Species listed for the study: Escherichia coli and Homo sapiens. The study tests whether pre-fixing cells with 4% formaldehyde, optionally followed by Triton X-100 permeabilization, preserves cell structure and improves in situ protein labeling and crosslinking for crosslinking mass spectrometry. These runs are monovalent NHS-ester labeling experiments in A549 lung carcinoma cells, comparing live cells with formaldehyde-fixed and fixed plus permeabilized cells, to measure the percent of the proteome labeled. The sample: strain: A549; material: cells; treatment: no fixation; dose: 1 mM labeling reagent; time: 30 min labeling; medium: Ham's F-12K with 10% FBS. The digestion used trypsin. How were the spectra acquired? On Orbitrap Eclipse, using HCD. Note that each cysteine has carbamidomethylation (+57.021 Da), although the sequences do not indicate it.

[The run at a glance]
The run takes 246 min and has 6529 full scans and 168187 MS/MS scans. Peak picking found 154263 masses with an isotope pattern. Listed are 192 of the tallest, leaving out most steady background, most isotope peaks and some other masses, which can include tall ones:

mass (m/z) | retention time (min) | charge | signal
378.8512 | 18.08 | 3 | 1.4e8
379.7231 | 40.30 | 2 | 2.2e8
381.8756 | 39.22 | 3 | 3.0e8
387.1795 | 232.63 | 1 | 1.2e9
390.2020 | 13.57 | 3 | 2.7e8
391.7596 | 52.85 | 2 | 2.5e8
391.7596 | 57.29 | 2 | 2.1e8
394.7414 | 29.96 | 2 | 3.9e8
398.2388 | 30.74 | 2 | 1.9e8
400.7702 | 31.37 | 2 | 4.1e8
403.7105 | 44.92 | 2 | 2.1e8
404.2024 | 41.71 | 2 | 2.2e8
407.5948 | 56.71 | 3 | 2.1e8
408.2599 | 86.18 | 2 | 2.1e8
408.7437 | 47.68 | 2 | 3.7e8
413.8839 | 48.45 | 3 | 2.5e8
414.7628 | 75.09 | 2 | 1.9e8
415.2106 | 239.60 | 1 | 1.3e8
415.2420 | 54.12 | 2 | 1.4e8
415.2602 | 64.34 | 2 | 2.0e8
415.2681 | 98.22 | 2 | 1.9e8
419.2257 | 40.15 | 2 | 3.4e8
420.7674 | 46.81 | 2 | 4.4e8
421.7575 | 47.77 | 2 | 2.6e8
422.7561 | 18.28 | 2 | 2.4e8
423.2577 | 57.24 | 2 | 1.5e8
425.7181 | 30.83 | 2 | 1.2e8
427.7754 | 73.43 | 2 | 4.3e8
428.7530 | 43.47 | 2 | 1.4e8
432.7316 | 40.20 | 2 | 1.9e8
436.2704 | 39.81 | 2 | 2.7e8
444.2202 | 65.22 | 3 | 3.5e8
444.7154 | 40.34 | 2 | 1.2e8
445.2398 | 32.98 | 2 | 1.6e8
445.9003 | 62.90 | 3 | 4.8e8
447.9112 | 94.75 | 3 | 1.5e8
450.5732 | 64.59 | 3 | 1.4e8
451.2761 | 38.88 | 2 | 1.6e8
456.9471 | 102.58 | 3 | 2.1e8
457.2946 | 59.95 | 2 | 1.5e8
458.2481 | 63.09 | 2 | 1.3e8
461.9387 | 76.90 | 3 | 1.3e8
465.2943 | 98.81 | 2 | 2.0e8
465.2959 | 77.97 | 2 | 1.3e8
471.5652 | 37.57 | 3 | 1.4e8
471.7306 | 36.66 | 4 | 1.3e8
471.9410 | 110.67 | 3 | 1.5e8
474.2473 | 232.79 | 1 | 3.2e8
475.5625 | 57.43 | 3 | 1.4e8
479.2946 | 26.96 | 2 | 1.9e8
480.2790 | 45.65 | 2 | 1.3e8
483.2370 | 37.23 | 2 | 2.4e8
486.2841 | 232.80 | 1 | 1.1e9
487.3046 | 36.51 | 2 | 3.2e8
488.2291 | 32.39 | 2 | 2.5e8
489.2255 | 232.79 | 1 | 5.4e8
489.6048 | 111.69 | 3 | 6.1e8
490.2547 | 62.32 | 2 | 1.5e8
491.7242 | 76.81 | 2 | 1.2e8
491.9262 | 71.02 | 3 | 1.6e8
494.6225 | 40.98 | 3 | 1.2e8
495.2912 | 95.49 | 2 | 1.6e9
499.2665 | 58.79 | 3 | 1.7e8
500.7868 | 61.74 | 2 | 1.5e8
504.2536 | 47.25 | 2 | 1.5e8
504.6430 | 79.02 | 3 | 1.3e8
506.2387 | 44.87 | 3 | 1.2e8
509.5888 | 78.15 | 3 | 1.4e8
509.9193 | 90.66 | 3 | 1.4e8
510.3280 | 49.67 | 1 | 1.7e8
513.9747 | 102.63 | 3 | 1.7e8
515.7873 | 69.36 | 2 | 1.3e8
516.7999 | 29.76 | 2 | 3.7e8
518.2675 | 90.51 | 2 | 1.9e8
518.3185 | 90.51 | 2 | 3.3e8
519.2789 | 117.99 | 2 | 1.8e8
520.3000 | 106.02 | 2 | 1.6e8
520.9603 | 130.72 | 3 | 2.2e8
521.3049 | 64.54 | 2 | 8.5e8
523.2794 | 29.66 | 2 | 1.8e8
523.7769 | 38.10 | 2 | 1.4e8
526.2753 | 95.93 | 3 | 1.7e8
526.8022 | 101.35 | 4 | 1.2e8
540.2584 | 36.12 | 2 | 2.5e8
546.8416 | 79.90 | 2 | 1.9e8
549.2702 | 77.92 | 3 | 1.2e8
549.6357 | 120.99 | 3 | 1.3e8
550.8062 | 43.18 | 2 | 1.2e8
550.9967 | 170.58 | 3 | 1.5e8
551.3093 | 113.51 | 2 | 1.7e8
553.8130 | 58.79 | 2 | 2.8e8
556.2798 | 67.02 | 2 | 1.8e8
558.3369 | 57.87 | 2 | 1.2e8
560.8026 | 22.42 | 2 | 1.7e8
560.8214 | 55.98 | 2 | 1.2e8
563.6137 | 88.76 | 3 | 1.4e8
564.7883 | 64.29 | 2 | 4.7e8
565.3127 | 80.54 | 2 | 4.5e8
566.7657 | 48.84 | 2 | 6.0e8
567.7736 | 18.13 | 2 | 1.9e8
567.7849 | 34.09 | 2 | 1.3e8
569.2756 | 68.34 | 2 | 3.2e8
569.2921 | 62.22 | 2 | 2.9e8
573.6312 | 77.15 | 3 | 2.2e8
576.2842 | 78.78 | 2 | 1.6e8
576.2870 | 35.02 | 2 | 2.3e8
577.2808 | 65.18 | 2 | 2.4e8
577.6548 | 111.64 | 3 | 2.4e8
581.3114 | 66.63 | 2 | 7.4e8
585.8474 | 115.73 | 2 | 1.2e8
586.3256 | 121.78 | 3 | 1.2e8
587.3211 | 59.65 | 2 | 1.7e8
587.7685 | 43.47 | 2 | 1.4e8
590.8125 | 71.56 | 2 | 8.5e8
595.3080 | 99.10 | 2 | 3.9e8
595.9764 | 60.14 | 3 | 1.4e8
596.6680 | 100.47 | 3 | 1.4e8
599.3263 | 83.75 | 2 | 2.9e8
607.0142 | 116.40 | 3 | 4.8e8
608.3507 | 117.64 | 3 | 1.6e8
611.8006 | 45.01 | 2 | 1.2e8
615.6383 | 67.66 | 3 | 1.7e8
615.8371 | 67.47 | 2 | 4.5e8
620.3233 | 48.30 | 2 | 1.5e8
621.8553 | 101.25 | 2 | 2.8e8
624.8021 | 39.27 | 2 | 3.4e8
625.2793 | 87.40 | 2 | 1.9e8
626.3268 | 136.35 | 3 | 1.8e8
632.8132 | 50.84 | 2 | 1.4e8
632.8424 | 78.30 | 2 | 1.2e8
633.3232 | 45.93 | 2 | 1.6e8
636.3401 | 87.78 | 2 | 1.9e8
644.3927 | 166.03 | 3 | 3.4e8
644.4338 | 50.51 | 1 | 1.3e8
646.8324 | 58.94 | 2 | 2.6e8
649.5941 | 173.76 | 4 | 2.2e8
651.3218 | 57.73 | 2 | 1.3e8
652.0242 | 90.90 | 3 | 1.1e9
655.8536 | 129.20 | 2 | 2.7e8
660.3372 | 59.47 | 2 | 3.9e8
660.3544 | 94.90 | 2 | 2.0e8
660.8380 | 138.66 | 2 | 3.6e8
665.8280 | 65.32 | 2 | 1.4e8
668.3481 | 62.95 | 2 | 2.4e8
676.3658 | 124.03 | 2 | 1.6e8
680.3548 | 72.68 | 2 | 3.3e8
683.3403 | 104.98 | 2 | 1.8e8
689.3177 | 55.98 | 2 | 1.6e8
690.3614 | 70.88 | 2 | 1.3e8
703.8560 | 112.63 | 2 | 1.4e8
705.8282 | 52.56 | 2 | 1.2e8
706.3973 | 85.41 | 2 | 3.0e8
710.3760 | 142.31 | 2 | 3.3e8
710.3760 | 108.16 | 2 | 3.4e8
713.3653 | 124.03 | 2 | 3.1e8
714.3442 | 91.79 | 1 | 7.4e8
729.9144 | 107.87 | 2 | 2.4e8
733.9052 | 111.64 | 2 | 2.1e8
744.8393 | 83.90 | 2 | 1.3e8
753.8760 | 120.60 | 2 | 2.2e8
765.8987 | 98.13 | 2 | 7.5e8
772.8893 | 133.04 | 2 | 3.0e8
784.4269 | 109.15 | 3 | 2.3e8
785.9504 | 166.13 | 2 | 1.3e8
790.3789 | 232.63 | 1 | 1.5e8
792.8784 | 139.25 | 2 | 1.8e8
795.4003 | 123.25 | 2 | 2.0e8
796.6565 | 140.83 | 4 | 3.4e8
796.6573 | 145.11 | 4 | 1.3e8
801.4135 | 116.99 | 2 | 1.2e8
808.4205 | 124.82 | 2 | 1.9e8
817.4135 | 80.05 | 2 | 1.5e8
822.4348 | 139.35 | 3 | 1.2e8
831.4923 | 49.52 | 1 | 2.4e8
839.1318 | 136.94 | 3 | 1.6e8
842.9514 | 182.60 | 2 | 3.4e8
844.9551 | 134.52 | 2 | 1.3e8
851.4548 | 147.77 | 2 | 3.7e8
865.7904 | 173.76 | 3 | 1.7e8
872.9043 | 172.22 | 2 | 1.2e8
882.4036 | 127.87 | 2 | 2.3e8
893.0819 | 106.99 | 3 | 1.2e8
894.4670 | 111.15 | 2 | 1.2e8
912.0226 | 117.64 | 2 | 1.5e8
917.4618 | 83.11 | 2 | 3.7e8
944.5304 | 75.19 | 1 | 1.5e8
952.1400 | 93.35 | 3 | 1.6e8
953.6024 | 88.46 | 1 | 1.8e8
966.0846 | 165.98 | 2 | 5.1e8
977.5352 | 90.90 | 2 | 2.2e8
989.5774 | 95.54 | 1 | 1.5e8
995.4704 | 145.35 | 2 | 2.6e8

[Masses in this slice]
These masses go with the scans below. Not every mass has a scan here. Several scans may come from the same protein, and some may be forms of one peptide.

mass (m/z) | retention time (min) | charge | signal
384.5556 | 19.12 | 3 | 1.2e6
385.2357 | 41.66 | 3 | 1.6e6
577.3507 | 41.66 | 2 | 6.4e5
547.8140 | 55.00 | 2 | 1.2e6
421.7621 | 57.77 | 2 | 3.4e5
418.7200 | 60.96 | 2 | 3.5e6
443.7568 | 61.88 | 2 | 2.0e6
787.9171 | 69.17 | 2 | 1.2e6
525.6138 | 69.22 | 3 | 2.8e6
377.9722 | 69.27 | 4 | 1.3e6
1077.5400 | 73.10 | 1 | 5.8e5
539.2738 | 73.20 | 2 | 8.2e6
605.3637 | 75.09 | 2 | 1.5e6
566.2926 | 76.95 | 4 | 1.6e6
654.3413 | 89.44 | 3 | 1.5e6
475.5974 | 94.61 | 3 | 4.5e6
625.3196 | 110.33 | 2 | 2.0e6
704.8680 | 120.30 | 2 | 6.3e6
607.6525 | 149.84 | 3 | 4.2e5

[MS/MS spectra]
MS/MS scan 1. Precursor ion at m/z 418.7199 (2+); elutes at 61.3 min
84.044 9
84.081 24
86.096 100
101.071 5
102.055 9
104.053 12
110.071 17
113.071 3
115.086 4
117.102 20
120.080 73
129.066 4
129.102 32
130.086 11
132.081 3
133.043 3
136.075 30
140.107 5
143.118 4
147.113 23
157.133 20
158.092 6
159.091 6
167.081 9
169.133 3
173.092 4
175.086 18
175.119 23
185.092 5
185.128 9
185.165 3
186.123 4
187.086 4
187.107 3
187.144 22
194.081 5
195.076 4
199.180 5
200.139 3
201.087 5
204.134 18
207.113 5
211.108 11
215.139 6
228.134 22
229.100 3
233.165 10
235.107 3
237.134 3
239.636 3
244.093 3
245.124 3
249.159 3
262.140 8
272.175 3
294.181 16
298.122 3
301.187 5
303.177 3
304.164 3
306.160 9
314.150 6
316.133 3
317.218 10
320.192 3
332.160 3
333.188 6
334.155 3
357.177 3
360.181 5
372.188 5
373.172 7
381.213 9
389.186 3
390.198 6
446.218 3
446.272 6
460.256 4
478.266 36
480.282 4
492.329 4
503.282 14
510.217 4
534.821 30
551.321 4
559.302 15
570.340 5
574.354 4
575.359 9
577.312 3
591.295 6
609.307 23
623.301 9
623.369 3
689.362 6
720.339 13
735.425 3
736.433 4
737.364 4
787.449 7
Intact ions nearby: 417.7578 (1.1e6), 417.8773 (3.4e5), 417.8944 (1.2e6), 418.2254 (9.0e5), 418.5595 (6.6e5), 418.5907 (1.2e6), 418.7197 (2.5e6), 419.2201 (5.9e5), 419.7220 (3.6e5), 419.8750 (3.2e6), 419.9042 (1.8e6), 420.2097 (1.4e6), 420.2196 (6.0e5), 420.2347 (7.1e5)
Interpretation: VQMPSFK
Estimated confidence: 99%
Protein: Protein AHNAK2 (AHNAK2, Q8IVF2)
Peaks accounted for: 84.044 [imm. Q-NH3] | 84.081 [imm. K-NH3] | 101.071 [imm. Q] | 104.053 [imm. M] | 120.080 [imm. F] | 129.102 [y1-H2O] | 130.086 [y1-NH3] | 147.113 [y1] | 200.139 [a2] | 211.108 [b2-NH3] | 228.134 [b2] | 239.636 [y4++] | 294.181 [y2] | 298.122 [int(MPS-H2O)] | 314.150 [int(PSF-H2O)] | 316.133 [int(MPS)] | 332.160 [int(PSF)] | 360.181 [y6-H2O++] | 381.213 [y3] | 460.256 [y4-H2O] | 478.266 [y4] | 591.295 [y5-H2O] | 609.307 [y5] | 720.339 [y6-NH3] | 737.364 [y6]

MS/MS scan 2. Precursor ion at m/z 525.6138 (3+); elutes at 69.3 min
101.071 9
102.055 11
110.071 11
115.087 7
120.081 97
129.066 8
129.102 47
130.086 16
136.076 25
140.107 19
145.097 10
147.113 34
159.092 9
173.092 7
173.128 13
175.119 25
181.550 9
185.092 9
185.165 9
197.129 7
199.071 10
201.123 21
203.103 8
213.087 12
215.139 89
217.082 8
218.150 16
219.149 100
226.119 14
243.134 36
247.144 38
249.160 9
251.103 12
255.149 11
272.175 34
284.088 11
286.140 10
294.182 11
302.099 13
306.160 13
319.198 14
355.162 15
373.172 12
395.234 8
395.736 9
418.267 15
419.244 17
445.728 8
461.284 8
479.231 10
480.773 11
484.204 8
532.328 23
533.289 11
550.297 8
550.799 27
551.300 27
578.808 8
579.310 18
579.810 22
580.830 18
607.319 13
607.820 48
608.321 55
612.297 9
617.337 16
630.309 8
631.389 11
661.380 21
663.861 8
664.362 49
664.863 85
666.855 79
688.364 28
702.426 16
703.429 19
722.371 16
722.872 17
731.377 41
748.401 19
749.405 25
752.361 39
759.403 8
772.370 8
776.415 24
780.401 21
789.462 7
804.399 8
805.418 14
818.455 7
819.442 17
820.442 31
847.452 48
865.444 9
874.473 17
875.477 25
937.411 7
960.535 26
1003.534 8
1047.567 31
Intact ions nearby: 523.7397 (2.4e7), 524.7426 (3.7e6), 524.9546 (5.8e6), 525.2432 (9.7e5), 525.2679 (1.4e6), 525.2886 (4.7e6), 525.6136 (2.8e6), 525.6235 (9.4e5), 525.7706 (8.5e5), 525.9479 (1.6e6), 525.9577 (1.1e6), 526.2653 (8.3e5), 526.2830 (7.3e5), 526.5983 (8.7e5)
Interpretation: LEGDLSLADKDVTAK
Estimated confidence: 99%
Protein: Protein AHNAK2 (AHNAK2, Q8IVF2)
Peaks accounted for: 102.055 [imm. E] | 129.102 [y1-H2O] | 130.086 [y1-NH3] | 147.113 [y1] | 201.123 [y2-NH3] | 215.139 [a2] | 218.150 [y2] | 243.134 [b2] | 284.088 [int(EGD-H2O)] | 286.140 [int(GDL)] | 302.099 [int(EGD)] | 319.198 [y3] | 373.172 [int(GDLS)] | 418.267 [y4] | 480.773 [y9++] | 533.289 [y5] | 580.830 [y11++] | 666.855 [y13++] | 722.371 [y14-H2O++] | 722.872 [y14-H2O++ iso1] | 731.377 [y14++] | 776.415 [y7] | 847.452 [y8] | 960.535 [y9] | 1047.567 [y10]
Another precursor seems to contribute: ETASELLMR (2+), giving 175.119 [y1] | 306.160 [y2] | 419.244 [y3] | 532.328 [y4] | 748.401 [y6] | 819.442 [y7]

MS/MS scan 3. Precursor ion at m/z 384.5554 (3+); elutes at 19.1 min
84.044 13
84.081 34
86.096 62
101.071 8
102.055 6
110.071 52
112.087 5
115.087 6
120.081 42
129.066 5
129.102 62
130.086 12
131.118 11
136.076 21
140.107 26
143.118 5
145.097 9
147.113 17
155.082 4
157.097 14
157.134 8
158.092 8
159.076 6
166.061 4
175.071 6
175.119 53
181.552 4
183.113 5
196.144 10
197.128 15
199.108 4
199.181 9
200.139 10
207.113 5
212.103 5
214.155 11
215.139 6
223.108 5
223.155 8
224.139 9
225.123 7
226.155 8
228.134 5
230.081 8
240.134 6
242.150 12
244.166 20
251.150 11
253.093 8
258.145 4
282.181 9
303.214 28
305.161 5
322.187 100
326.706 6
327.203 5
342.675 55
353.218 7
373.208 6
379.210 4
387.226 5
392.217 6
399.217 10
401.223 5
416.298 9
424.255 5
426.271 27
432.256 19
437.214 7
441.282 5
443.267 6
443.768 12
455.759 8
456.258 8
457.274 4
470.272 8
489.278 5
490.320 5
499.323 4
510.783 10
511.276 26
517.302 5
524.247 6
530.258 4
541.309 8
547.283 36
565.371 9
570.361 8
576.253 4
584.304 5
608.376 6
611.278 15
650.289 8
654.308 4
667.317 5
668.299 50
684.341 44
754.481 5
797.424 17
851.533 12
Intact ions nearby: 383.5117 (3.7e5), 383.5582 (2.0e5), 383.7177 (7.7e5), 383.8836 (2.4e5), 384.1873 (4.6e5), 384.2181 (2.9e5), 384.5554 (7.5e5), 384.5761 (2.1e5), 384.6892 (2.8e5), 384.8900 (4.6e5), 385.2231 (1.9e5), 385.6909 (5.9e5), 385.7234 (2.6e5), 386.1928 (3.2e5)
Interpretation: IQLIHDEKR
Estimated confidence: 99%
Protein: Protein AHNAK2 (AHNAK2, Q8IVF2)
Peaks accounted for: 84.044 [imm. E-H2O] | 84.081 [imm. K-NH3] | 86.096 [imm. L/I] | 101.071 [imm. Q] | 102.055 [imm. E] | 110.071 [imm. H] | 112.087 [imm. R-NH3] | 158.092 [y1-NH3] | 175.119 [y1] | 214.155 [a2] | 224.139 [b2-H2O] | 225.123 [b2-NH3] | 242.150 [b2] | 303.214 [y2] | 342.675 [y5++] | 399.217 [y6++] | 432.256 [y3] | 455.759 [y7++] | 456.258 [y7++ iso1] | 489.278 [b8++] | 510.783 [y8-H2O++] | 511.276 [y8-NH3++] | 530.258 [y4-NH3] | 547.283 [y4] | 667.317 [y5-NH3] | 684.341 [y5] | 797.424 [y6]

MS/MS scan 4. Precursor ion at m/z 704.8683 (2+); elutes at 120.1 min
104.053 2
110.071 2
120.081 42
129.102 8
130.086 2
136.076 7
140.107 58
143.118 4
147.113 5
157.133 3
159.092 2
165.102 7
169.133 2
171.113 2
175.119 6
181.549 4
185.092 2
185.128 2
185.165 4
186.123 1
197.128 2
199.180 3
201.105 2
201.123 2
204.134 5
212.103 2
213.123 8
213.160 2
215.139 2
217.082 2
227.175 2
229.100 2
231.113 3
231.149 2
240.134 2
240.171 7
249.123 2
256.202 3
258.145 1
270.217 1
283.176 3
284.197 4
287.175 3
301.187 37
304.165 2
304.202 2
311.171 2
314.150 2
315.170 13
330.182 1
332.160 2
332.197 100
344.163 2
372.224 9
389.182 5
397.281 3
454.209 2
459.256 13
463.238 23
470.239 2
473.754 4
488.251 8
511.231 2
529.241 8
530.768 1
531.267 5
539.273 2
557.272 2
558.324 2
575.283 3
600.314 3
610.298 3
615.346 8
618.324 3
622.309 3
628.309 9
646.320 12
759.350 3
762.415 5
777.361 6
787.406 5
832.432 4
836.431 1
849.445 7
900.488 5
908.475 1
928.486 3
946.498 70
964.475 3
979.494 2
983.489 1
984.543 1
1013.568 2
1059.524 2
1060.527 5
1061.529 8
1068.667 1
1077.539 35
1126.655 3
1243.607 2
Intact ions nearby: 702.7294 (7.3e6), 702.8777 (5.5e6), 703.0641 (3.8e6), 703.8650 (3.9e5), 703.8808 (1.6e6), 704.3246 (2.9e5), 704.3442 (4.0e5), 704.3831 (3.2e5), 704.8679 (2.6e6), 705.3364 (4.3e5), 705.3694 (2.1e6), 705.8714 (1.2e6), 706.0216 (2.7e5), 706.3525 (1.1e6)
Interpretation: FK(prop)MPSFGVSAPGK
Estimated confidence: 90%
Protein: Protein AHNAK2 (AHNAK2, Q8IVF2)
Peaks accounted for: 104.053 [imm. M] | 120.081 [imm. F] | 129.102 [y1-H2O] | 130.086 [y1-NH3] | 147.113 [y1] | 185.092 [int(PS)] | 186.123 [y2-H2O] | 201.105 [int(MP-CO)] | 204.134 [y2] | 229.100 [int(MP)] | 240.134 [int(VSA-H2O)] | 258.145 [int(VSA)] | 283.176 [y3-H2O] | 301.187 [y3] | 304.165 [int(FGV)] | 304.202 [a2] | 314.150 [int(PSF-H2O)] | 315.170 [b2-NH3] | 332.160 [int(PSF)] | 332.197 [b2] | 372.224 [y4] | 389.182 [b6-NH3++] | 459.256 [y5] | 463.238 [b3] | 473.754 [y10++] | 488.251 [int(PSFGV)] | 539.273 [y11++] | 558.324 [y6] | 575.283 [int(PSFGVS)] | 615.346 [y7] | 762.415 [y8] | 777.361 [b6-NH3] | 849.445 [y9] | 928.486 [y10-H2O] | 946.498 [y10] | 1059.524 [y11-H2O] | 1077.539 [y11]

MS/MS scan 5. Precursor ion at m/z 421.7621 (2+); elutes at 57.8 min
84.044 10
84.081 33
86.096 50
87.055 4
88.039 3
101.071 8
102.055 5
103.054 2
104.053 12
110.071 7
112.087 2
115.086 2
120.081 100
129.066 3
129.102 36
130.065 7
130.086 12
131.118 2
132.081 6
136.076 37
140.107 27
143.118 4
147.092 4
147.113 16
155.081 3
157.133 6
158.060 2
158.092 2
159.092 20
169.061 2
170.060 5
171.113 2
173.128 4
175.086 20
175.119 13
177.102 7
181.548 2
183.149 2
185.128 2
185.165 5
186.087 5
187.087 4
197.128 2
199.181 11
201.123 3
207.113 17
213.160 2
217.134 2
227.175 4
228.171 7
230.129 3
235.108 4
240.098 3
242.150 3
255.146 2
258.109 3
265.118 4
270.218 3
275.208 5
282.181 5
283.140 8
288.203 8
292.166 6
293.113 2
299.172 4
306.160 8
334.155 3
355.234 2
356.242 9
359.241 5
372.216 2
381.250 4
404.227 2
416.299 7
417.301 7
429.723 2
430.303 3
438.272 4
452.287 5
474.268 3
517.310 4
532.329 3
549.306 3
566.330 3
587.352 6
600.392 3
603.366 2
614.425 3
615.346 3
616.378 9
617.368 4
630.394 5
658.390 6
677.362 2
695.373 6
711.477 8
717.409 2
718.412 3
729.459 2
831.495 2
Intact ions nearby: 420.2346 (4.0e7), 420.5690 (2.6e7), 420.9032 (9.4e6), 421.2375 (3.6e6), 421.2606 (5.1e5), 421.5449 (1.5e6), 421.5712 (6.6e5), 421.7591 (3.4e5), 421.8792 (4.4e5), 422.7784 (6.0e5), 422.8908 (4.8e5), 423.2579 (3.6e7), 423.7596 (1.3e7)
Interpretation: MPK(prop)VALK
Estimated confidence: 75%
Protein: Protein AHNAK2 (AHNAK2, Q8IVF2), if the peptide is right
Peaks accounted for: 84.081 [imm. K-NH3] | 86.096 [imm. L/I] | 104.053 [imm. M] | 129.102 [y1-H2O] | 130.086 [y1-NH3] | 147.113 [y1] | 292.166 [b5++] | 356.242 [y6++] | 430.303 [y4] | 614.425 [y5] | 711.477 [y6]

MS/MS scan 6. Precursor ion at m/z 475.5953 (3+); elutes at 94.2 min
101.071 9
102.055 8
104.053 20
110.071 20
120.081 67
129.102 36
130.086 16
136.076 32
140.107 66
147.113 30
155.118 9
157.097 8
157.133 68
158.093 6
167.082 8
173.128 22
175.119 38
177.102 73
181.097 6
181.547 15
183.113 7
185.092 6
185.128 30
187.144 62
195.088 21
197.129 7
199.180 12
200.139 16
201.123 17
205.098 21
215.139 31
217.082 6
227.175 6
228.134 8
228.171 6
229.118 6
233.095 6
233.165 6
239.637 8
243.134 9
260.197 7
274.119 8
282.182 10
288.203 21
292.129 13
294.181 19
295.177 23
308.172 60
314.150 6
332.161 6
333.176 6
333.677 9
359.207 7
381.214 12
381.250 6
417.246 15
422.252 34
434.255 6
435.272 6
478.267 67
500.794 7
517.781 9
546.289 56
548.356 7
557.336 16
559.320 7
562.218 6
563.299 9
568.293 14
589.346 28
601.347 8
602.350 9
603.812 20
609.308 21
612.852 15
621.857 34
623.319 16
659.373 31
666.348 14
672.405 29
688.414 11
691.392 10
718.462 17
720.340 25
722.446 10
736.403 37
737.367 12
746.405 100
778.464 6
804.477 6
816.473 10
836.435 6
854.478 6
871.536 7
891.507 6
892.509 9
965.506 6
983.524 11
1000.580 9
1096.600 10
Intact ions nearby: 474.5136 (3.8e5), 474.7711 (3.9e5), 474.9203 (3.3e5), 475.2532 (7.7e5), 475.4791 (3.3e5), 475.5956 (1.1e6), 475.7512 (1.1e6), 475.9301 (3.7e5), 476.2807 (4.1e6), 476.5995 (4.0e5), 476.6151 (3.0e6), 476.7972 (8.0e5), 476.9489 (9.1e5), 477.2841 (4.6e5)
Compared with scan 1, the neutral mass is about 588.34 Da heavier. Recurring here: scan 1's y1, y2, y3, y4, y4++, y5 and y6. Moved by the same mass: that scan's b2 to 816.473 (b7 here).
Interpretation: GHLPK(prop)VQMPSFK
Estimated confidence: 90%
Protein: Protein AHNAK2 (AHNAK2, Q8IVF2)
Peaks accounted for: 101.071 [imm. Q] | 104.053 [imm. M] | 110.071 [imm. H] | 120.081 [imm. F] | 129.102 [y1-H2O] | 130.086 [y1-NH3] | 147.113 [y1] | 195.088 [b2] | 239.637 [y4++] | 294.181 [y2] | 295.177 [b5++] | 308.172 [b3] | 314.150 [int(PSF-H2O)] | 332.161 [int(PSF)] | 381.214 [y3] | 381.250 [int(PK(prop)V)] | 478.267 [y4] | 589.346 [b5] | 609.308 [y5] | 688.414 [b6] | 720.340 [y6-NH3] | 737.367 [y6] | 816.473 [b7] | 836.435 [y7]

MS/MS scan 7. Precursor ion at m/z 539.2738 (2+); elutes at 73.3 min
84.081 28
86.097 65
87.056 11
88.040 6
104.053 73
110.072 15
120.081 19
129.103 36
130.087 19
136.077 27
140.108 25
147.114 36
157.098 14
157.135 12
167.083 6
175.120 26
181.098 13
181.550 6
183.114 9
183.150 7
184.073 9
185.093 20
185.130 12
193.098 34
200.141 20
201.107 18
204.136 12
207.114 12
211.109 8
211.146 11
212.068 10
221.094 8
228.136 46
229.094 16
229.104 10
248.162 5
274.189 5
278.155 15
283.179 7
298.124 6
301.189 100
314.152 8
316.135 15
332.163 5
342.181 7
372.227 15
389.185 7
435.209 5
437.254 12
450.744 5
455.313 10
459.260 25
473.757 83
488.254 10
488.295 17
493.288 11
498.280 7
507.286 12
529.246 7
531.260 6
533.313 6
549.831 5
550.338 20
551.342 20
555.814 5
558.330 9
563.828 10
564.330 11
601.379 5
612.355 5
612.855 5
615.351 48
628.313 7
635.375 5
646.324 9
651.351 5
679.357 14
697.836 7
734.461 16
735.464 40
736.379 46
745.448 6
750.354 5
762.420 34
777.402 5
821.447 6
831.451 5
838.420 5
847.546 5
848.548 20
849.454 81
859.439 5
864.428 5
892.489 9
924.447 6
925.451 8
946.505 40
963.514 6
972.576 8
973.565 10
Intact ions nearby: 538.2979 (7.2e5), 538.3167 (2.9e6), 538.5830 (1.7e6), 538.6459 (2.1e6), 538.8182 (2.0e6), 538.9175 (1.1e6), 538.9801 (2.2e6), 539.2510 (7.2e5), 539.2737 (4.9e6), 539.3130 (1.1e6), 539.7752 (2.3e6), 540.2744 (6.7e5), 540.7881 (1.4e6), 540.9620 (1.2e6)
Compared with scan 4, the neutral mass is about 331.19 Da lighter. Shared peaks include that scan's y4, y5, y6, y7, y8, y9, y10 and y10++.
Interpretation: MPSFGVSAPGK
Estimated confidence: 99%
Protein: Protein AHNAK2 (AHNAK2, Q8IVF2)
Peaks accounted for: 84.081 [imm. K-NH3] | 104.053 [imm. M] | 120.081 [imm. F] | 129.103 [y1-H2O] | 130.087 [y1-NH3] | 147.114 [y1] | 201.107 [a2] | 204.136 [y2] | 229.104 [b2] | 283.179 [y3-H2O] | 298.124 [b3-H2O] | 301.189 [y3] | 314.152 [int(PSF-H2O)] | 316.135 [b3] | 332.163 [int(PSF)] | 372.227 [y4] | 389.185 [int(PSFG)] | 459.260 [y5] | 473.757 [y10++] | 488.254 [int(PSFGV)] | 558.330 [y6] | 615.351 [y7] | 762.420 [y8] | 849.454 [y9] | 946.505 [y10]

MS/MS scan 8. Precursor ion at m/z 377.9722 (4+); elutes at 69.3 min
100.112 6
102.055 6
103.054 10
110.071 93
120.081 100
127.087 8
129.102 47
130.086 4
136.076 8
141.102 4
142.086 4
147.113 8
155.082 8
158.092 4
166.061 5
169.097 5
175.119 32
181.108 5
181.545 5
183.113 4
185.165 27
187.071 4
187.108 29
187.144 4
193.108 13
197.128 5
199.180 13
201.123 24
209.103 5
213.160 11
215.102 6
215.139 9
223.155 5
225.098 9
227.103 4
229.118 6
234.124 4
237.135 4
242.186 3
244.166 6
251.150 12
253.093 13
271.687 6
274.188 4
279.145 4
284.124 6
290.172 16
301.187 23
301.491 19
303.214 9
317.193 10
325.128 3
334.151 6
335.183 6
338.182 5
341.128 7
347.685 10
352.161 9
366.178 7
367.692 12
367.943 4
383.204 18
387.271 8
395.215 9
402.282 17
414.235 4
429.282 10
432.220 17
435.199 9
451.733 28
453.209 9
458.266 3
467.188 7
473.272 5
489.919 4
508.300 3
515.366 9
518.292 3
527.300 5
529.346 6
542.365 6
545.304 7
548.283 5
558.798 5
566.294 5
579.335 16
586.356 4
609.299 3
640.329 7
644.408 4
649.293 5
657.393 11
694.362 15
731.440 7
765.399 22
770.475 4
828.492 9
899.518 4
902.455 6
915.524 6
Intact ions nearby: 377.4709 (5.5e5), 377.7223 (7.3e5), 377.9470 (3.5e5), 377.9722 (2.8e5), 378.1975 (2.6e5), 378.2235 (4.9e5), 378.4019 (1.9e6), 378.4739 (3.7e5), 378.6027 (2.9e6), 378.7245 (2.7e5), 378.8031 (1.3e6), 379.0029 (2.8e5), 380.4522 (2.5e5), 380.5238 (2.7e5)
Interpretation: VDLKGPEIDIKGPK
Estimated confidence: 90%
Protein: Protein AHNAK2 (AHNAK2, Q8IVF2)
Peaks accounted for: 102.055 [imm. E] | 129.102 [y1-H2O] | 130.086 [y1-NH3] | 147.113 [y1] | 187.108 [a2] | 215.102 [b2] | 244.166 [y2] | 271.687 [y5++] | 301.187 [y3] | 429.282 [y4] | 518.292 [y10-H2O++] | 527.300 [y10++] | 542.365 [y5] | 657.393 [y6] | 770.475 [y7] | 899.518 [y8]

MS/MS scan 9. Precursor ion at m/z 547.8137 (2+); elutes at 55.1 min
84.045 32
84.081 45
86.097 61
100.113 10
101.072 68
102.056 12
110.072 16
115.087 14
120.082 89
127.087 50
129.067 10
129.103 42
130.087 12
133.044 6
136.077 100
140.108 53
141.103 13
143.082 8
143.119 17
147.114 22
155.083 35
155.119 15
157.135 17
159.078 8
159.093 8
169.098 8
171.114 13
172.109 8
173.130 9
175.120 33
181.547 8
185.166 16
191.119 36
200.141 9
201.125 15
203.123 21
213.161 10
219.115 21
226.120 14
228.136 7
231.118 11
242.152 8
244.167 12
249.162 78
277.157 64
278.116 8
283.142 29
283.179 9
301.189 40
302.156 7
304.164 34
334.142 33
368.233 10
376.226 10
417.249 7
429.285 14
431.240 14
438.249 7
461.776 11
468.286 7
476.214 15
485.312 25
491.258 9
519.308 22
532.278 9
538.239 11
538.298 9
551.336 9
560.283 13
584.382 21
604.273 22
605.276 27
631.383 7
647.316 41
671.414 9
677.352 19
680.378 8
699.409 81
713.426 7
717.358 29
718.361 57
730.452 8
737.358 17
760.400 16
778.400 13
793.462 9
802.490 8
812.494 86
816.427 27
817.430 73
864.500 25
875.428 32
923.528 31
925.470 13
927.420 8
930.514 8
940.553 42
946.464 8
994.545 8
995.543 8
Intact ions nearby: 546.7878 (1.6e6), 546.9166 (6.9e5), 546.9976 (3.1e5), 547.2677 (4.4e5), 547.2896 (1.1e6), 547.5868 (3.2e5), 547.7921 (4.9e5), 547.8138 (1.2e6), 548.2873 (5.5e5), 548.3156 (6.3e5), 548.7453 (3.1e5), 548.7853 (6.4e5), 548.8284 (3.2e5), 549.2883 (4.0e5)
Interpretation: GPQIDVK(prop)GPK
Estimated confidence: 45%
Alternative assignments: GPQLDVK(prop)GPK - 45%
Protein: Protein AHNAK2 (AHNAK2, Q8IVF2)
Peaks accounted for, taking the likeliest candidate: 84.045 [imm. Q-NH3] | 84.081 [imm. K-NH3] | 86.097 [imm. L/I] | 101.072 [imm. Q] | 127.087 [a2] | 129.103 [y1-H2O] | 130.087 [y1-NH3] | 147.114 [y1] | 155.083 [b2] | 244.167 [y2] | 283.142 [b3] | 283.179 [y3-H2O] | 301.189 [y3] | 461.776 [y8-H2O++] | 468.286 [y4-NH3] | 485.312 [y4] | 519.308 [y9++] | 584.382 [y5] | 699.409 [y6] | 812.494 [y7] | 923.528 [y8-NH3] | 930.514 [b9-H2O] | 940.553 [y8]

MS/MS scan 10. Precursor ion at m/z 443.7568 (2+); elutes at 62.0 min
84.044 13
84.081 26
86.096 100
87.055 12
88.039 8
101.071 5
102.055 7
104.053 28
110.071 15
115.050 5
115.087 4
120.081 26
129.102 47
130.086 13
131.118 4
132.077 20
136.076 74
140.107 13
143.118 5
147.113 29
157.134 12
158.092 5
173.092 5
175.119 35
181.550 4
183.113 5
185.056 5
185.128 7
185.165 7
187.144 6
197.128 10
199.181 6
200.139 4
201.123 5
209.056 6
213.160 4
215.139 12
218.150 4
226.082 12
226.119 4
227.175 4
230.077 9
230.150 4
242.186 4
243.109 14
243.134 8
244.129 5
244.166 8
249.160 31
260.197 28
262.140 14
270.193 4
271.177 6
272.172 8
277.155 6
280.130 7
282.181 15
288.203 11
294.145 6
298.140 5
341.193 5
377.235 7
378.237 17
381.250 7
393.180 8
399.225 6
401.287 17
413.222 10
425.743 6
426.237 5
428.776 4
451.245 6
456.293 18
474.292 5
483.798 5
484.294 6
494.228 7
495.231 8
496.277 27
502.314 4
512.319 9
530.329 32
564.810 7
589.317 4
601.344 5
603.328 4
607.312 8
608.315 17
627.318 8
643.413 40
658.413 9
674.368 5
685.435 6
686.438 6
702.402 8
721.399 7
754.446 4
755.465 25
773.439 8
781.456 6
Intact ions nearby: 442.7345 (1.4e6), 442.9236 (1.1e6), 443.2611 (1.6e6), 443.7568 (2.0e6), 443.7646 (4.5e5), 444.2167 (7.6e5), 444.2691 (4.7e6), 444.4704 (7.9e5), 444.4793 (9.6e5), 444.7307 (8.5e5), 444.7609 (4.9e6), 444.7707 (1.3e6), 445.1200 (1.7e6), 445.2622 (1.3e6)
Interpretation: MPK(prop)VDLK
Estimated confidence: 70%
Protein: Protein AHNAK2 (AHNAK2, Q8IVF2), if the peptide is right
Peaks accounted for: 84.081 [imm. K-NH3] | 86.096 [imm. L/I] | 88.039 [imm. D] | 104.053 [imm. M] | 129.102 [y1-H2O] | 130.086 [y1-NH3] | 147.113 [y1] | 242.186 [y2-H2O] | 260.197 [y2] | 378.237 [y6++] | 381.250 [int(PK(prop)V)] | 399.225 [int(K(prop)VD)] | 413.222 [b3] | 474.292 [y4] | 496.277 [int(PK(prop)VD)] | 627.318 [b5] | 658.413 [y5] | 755.465 [y6]

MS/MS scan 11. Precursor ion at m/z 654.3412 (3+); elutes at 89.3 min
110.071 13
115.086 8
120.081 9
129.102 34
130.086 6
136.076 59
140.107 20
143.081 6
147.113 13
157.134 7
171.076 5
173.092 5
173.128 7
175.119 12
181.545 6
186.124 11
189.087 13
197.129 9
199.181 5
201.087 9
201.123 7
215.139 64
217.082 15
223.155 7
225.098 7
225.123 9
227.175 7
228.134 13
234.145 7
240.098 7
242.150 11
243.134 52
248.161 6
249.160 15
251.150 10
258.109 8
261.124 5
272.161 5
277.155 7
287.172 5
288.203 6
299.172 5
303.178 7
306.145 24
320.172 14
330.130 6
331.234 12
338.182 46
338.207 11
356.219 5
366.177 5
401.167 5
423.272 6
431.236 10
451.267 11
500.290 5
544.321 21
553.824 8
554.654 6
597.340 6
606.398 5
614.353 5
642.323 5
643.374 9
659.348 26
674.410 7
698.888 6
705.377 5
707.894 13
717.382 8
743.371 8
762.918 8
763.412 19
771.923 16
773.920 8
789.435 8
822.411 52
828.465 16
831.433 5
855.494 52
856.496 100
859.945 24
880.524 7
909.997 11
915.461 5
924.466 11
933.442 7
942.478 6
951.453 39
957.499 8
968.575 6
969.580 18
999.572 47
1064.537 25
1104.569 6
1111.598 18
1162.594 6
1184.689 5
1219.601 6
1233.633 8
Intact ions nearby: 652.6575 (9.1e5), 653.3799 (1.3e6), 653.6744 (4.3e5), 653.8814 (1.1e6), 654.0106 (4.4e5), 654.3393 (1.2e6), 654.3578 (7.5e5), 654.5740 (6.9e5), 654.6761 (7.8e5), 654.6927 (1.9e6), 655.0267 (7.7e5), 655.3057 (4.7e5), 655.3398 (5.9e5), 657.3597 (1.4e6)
Relative to scan 2, the neutral mass is about 386.18 Da heavier. Shared peaks include scan 2's b2 and y1. Shifted by that mass, divided by the ion's charge: scan 2's y3 to 705.377 (y6 here), y7 to 1162.594 (y10 here), y8 to 1233.633 (y11 here), y11++ to 773.920 (y14++ here), y13++ to 859.945 (y16++ here).
Interpretation: LEGDLSLADKDVTAK(prop)DSK
Estimated confidence: 85%
Protein: Protein AHNAK2 (AHNAK2, Q8IVF2)
Peaks accounted for: 129.102 [y1-H2O] | 130.086 [y1-NH3] | 147.113 [y1] | 215.139 [a2] | 225.123 [b2-H2O] | 234.145 [y2] | 243.134 [b2] | 272.161 [a3] | 705.377 [y6] | 717.382 [y13++] | 773.920 [y14++] | 831.433 [y15++] | 859.945 [y16++] | 915.461 [y17-H2O++] | 924.466 [y17++] | 1162.594 [y10] | 1233.633 [y11]

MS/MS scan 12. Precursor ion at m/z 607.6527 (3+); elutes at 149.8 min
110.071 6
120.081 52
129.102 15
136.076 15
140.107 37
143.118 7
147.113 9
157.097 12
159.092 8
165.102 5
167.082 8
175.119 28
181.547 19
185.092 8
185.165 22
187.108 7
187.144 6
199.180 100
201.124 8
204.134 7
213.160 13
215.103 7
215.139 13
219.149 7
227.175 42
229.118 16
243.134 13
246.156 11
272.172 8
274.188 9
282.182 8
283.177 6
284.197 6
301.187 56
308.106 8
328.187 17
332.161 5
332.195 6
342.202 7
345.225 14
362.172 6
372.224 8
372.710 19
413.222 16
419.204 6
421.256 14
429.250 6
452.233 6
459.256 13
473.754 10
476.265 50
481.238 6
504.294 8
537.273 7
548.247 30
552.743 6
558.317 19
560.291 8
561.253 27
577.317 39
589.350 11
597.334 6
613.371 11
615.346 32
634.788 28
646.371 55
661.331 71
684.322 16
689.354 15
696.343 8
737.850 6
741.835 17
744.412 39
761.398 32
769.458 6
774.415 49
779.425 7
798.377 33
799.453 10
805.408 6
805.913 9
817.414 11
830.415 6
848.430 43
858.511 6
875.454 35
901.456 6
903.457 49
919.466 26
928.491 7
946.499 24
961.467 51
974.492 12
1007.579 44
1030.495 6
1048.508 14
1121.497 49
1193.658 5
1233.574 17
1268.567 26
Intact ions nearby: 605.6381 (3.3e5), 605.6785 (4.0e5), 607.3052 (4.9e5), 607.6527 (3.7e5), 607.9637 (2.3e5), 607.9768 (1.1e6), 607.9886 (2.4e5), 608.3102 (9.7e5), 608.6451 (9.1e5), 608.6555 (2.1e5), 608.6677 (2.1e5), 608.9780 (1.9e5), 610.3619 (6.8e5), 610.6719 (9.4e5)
Relative to scan 4, this peptide measures about 412.21 Da heavier. The peaks in common include that scan's y1, y2, y3, y4, y5, y7, y10 and y10++. Shifted by that mass: scan 4's b2 to 744.412 (b5 here), b3 to 875.454 (b6 here).
Interpretation: MPK(prop)FK(prop)MPSFGVSAPGK
Estimated confidence: 75%
Protein: Protein AHNAK2 (AHNAK2, Q8IVF2), if the peptide is right
Peaks accounted for: 120.081 [imm. F] | 129.102 [y1-H2O] | 147.113 [y1] | 187.108 [y2-NH3] | 204.134 [y2] | 283.177 [y3-H2O] | 301.187 [y3] | 332.161 [int(PSF)] | 372.224 [y4] | 372.710 [b5++] | 413.222 [b3] | 429.250 [int(PK(prop)F)] | 459.256 [y5] | 473.754 [y10++] | 560.291 [b4] | 597.334 [y7-H2O] | 613.371 [int(PK(prop)FK(prop))] | 615.346 [y7] | 744.412 [b5] | 875.454 [b6] | 928.491 [y10-H2O] | 946.499 [y10]

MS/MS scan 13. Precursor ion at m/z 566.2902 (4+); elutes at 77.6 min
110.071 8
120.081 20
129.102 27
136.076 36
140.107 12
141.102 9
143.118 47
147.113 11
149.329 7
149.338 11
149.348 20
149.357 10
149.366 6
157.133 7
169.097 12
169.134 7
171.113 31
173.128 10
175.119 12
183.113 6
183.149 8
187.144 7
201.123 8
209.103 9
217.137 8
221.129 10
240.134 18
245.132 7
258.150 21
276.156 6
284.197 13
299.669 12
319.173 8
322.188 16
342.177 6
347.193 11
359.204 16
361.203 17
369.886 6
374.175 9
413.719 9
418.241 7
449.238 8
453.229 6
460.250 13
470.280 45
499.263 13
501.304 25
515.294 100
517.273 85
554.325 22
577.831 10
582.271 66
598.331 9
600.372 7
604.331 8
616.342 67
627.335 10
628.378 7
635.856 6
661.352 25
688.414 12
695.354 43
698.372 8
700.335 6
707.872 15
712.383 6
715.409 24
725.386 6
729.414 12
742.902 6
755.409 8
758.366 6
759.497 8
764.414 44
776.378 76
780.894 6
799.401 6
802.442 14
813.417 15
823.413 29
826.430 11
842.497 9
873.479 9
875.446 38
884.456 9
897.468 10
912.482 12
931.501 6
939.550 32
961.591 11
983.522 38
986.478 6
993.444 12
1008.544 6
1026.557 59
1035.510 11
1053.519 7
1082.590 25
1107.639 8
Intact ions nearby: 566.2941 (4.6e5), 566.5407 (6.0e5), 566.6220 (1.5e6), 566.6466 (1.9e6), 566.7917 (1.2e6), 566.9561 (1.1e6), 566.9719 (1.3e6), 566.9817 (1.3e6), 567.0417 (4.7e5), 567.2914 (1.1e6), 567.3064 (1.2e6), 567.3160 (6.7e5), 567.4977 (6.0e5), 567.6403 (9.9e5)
Interpretation: MPSFGVSAPGKSIEASVDVSAPK at M+1
Estimated confidence: 60%
Protein: Protein AHNAK2 (AHNAK2, Q8IVF2), if the peptide is right
Peaks accounted for: 120.081 [imm. F] | 129.102 [y1-H2O] | 147.113 [y1] | 299.669 [y6-H2O++] | 501.304 [y5] | 598.331 [y6-H2O] | 616.342 [y6] | 698.372 [y7-NH3] | 715.409 [y7] | 742.902 [y15++] | 802.442 [y8] | 813.417 [y17-NH3++] | 823.413 [b17++] | 873.479 [y9] | 1008.544 [y21-NH3++]

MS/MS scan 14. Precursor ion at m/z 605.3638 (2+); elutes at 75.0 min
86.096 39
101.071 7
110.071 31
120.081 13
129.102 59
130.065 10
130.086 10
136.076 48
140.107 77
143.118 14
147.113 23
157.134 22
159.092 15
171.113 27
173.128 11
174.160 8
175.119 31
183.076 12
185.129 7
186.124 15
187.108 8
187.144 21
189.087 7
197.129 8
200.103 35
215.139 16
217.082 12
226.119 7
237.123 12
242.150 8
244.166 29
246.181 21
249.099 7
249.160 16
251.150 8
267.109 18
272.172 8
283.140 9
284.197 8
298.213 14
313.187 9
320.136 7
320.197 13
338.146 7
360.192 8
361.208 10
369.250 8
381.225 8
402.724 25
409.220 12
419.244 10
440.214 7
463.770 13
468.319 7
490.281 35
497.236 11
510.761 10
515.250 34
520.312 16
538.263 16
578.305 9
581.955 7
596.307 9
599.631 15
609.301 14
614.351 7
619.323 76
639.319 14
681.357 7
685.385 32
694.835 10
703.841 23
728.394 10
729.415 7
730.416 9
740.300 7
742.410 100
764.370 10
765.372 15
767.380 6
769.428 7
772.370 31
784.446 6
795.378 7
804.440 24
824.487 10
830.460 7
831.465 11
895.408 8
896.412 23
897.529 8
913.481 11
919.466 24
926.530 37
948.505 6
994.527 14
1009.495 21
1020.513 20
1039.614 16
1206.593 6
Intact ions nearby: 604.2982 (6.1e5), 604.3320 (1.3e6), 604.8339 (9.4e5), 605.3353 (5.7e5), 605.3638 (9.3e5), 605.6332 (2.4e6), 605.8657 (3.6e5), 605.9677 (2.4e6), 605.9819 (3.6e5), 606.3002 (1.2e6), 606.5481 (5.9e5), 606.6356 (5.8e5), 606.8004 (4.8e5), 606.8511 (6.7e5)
Interpretation: VALK(prop)GPQVDVK
Estimated confidence: 90%
Protein: Protein AHNAK2 (AHNAK2, Q8IVF2)
Peaks accounted for: 86.096 [imm. L/I] | 101.071 [imm. Q] | 129.102 [y1-H2O] | 130.086 [y1-NH3] | 143.118 [a2] | 147.113 [y1] | 171.113 [b2] | 246.181 [y2] | 283.140 [int(GPQ)] | 284.197 [b3] | 361.208 [y3] | 369.250 [int(ALK(prop))] | 440.214 [int(PQVD)] | 463.770 [y8++] | 468.319 [b4] | 520.312 [y9++] | 685.385 [y6] | 742.410 [y7] | 926.530 [y8] | 1039.614 [y9]

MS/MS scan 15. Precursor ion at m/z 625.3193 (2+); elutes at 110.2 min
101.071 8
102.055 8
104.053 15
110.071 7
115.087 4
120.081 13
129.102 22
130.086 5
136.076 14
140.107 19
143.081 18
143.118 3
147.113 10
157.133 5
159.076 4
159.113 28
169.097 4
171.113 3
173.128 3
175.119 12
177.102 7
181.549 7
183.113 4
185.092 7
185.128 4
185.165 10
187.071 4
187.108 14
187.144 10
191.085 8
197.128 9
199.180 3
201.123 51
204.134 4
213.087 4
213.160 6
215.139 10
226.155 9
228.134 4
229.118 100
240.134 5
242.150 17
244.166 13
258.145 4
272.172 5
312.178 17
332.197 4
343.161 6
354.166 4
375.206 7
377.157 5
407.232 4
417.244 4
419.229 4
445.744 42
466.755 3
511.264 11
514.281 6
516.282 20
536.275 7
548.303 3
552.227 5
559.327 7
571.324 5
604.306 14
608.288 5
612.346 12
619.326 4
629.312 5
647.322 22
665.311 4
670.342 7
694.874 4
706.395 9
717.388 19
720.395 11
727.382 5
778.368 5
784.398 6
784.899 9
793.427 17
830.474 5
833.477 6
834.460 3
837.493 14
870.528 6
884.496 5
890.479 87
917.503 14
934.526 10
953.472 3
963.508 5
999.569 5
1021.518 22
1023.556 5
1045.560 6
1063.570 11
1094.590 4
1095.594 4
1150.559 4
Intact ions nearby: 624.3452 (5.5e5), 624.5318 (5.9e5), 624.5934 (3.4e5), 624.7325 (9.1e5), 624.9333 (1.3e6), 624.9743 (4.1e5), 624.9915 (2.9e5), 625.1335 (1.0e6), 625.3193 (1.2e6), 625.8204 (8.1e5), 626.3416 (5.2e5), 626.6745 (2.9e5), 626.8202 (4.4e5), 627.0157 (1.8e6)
Interpretation: VEMPSFK(prop)MPK
Estimated confidence: 90%
Protein: Protein AHNAK2 (AHNAK2, Q8IVF2)
Peaks accounted for: 102.055 [imm. E] | 104.053 [imm. M] | 120.081 [imm. F] | 129.102 [y1-H2O] | 130.086 [y1-NH3] | 147.113 [y1] | 201.123 [a2] | 226.155 [y2-H2O] | 229.118 [b2] | 244.166 [y2] | 375.206 [y3] | 419.229 [int(SFK(prop))] | 445.744 [y7++] | 511.264 [y8++] | 516.282 [int(PSFK(prop))] | 559.327 [y4] | 647.322 [int(PSFK(prop)M)] | 706.395 [y5] | 793.427 [y6] | 890.479 [y7] | 1021.518 [y8] | 1150.559 [y9]

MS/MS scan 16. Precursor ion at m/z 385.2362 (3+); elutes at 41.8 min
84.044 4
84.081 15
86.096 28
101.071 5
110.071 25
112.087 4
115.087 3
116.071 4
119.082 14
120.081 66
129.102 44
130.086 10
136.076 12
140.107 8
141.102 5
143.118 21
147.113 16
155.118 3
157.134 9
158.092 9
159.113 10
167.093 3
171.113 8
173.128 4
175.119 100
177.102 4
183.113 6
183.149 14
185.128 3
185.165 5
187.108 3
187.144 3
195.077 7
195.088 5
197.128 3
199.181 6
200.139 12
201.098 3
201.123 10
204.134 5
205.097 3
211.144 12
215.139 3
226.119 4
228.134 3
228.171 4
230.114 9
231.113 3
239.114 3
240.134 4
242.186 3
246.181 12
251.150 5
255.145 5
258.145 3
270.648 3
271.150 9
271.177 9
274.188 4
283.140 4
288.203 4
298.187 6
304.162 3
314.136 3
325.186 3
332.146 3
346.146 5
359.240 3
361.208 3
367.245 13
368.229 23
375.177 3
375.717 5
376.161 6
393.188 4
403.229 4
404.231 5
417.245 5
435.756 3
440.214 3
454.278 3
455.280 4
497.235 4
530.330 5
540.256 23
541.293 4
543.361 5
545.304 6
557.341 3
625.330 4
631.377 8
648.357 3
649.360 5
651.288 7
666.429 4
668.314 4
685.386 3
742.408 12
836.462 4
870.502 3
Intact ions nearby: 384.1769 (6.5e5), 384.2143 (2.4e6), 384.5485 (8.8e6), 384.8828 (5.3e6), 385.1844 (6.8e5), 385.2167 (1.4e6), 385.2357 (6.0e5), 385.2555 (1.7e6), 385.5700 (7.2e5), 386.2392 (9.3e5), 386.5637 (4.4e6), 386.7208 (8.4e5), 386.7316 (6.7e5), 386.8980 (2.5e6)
Against scan 14, the neutral mass is about 56.03 Da lighter. Shared peaks include scan 14's b2, y1, y2, y3, y6 and y7. Shifted by that mass, divided by the ion's charge: that scan's y8 to 870.502, y8++ to 435.756.
Interpretation: VALKGPQVDVK
Estimated confidence: 90%
Protein: Protein AHNAK2 (AHNAK2, Q8IVF2)
Peaks accounted for: 84.044 [imm. Q-NH3] | 84.081 [imm. K-NH3] | 86.096 [imm. L/I] | 101.071 [imm. Q] | 129.102 [y1-H2O] | 130.086 [y1-NH3] | 143.118 [a2] | 147.113 [y1] | 171.113 [b2] | 228.171 [y2-H2O] | 246.181 [y2] | 361.208 [y3] | 435.756 [y8++] | 685.386 [y6] | 742.408 [y7] | 870.502 [y8]

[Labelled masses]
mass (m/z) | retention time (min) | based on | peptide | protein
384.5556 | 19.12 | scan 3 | IQLIHDEKR | AHNAK2
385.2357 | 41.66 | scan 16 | VALKGPQVDVK | AHNAK2
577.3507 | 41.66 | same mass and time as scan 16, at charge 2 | VALKGPQVDVK | AHNAK2
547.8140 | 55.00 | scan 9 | GPQIDVK(prop)GPK (I or L uncertain) | AHNAK2
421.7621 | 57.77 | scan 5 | MPK(prop)VALK (uncertain) | AHNAK2, if the peptide is right
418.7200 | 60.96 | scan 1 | VQMPSFK | AHNAK2
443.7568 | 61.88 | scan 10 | MPK(prop)VDLK (uncertain) | AHNAK2, if the peptide is right
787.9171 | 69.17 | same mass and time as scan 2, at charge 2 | LEGDLSLADKDVTAK | AHNAK2
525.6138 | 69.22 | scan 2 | LEGDLSLADKDVTAK | AHNAK2
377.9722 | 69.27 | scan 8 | VDLKGPEIDIKGPK | AHNAK2
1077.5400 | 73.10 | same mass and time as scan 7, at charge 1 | MPSFGVSAPGK | AHNAK2
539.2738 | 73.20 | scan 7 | MPSFGVSAPGK | AHNAK2
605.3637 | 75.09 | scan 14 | VALK(prop)GPQVDVK | AHNAK2
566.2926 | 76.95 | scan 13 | MPSFGVSAPGKSIEASVDVSAPK at M+1 (uncertain) | AHNAK2, if the peptide is right
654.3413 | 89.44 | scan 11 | LEGDLSLADKDVTAK(prop)DSK | AHNAK2
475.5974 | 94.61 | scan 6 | GHLPK(prop)VQMPSFK | AHNAK2
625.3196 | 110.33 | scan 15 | VEMPSFK(prop)MPK | AHNAK2
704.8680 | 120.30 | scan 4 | FK(prop)MPSFGVSAPGK | AHNAK2
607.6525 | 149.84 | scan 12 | MPK(prop)FK(prop)MPSFGVSAPGK (uncertain) | AHNAK2, if the peptide is right

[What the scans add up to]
- Scans 1, 2, 3, 4, 6, 7, 8, 9, 11, 14, 15 and 16: 11 peptides of Protein AHNAK2 (AHNAK2, Q8IVF2). These scans cover residues 648-656, 838-850, 919-928, 933-942, 980-997, 1094-1104, 1424-1437 and 1574-1585 of its 5795 residues. Scans 5, 10, 12 and 13 may belong here too.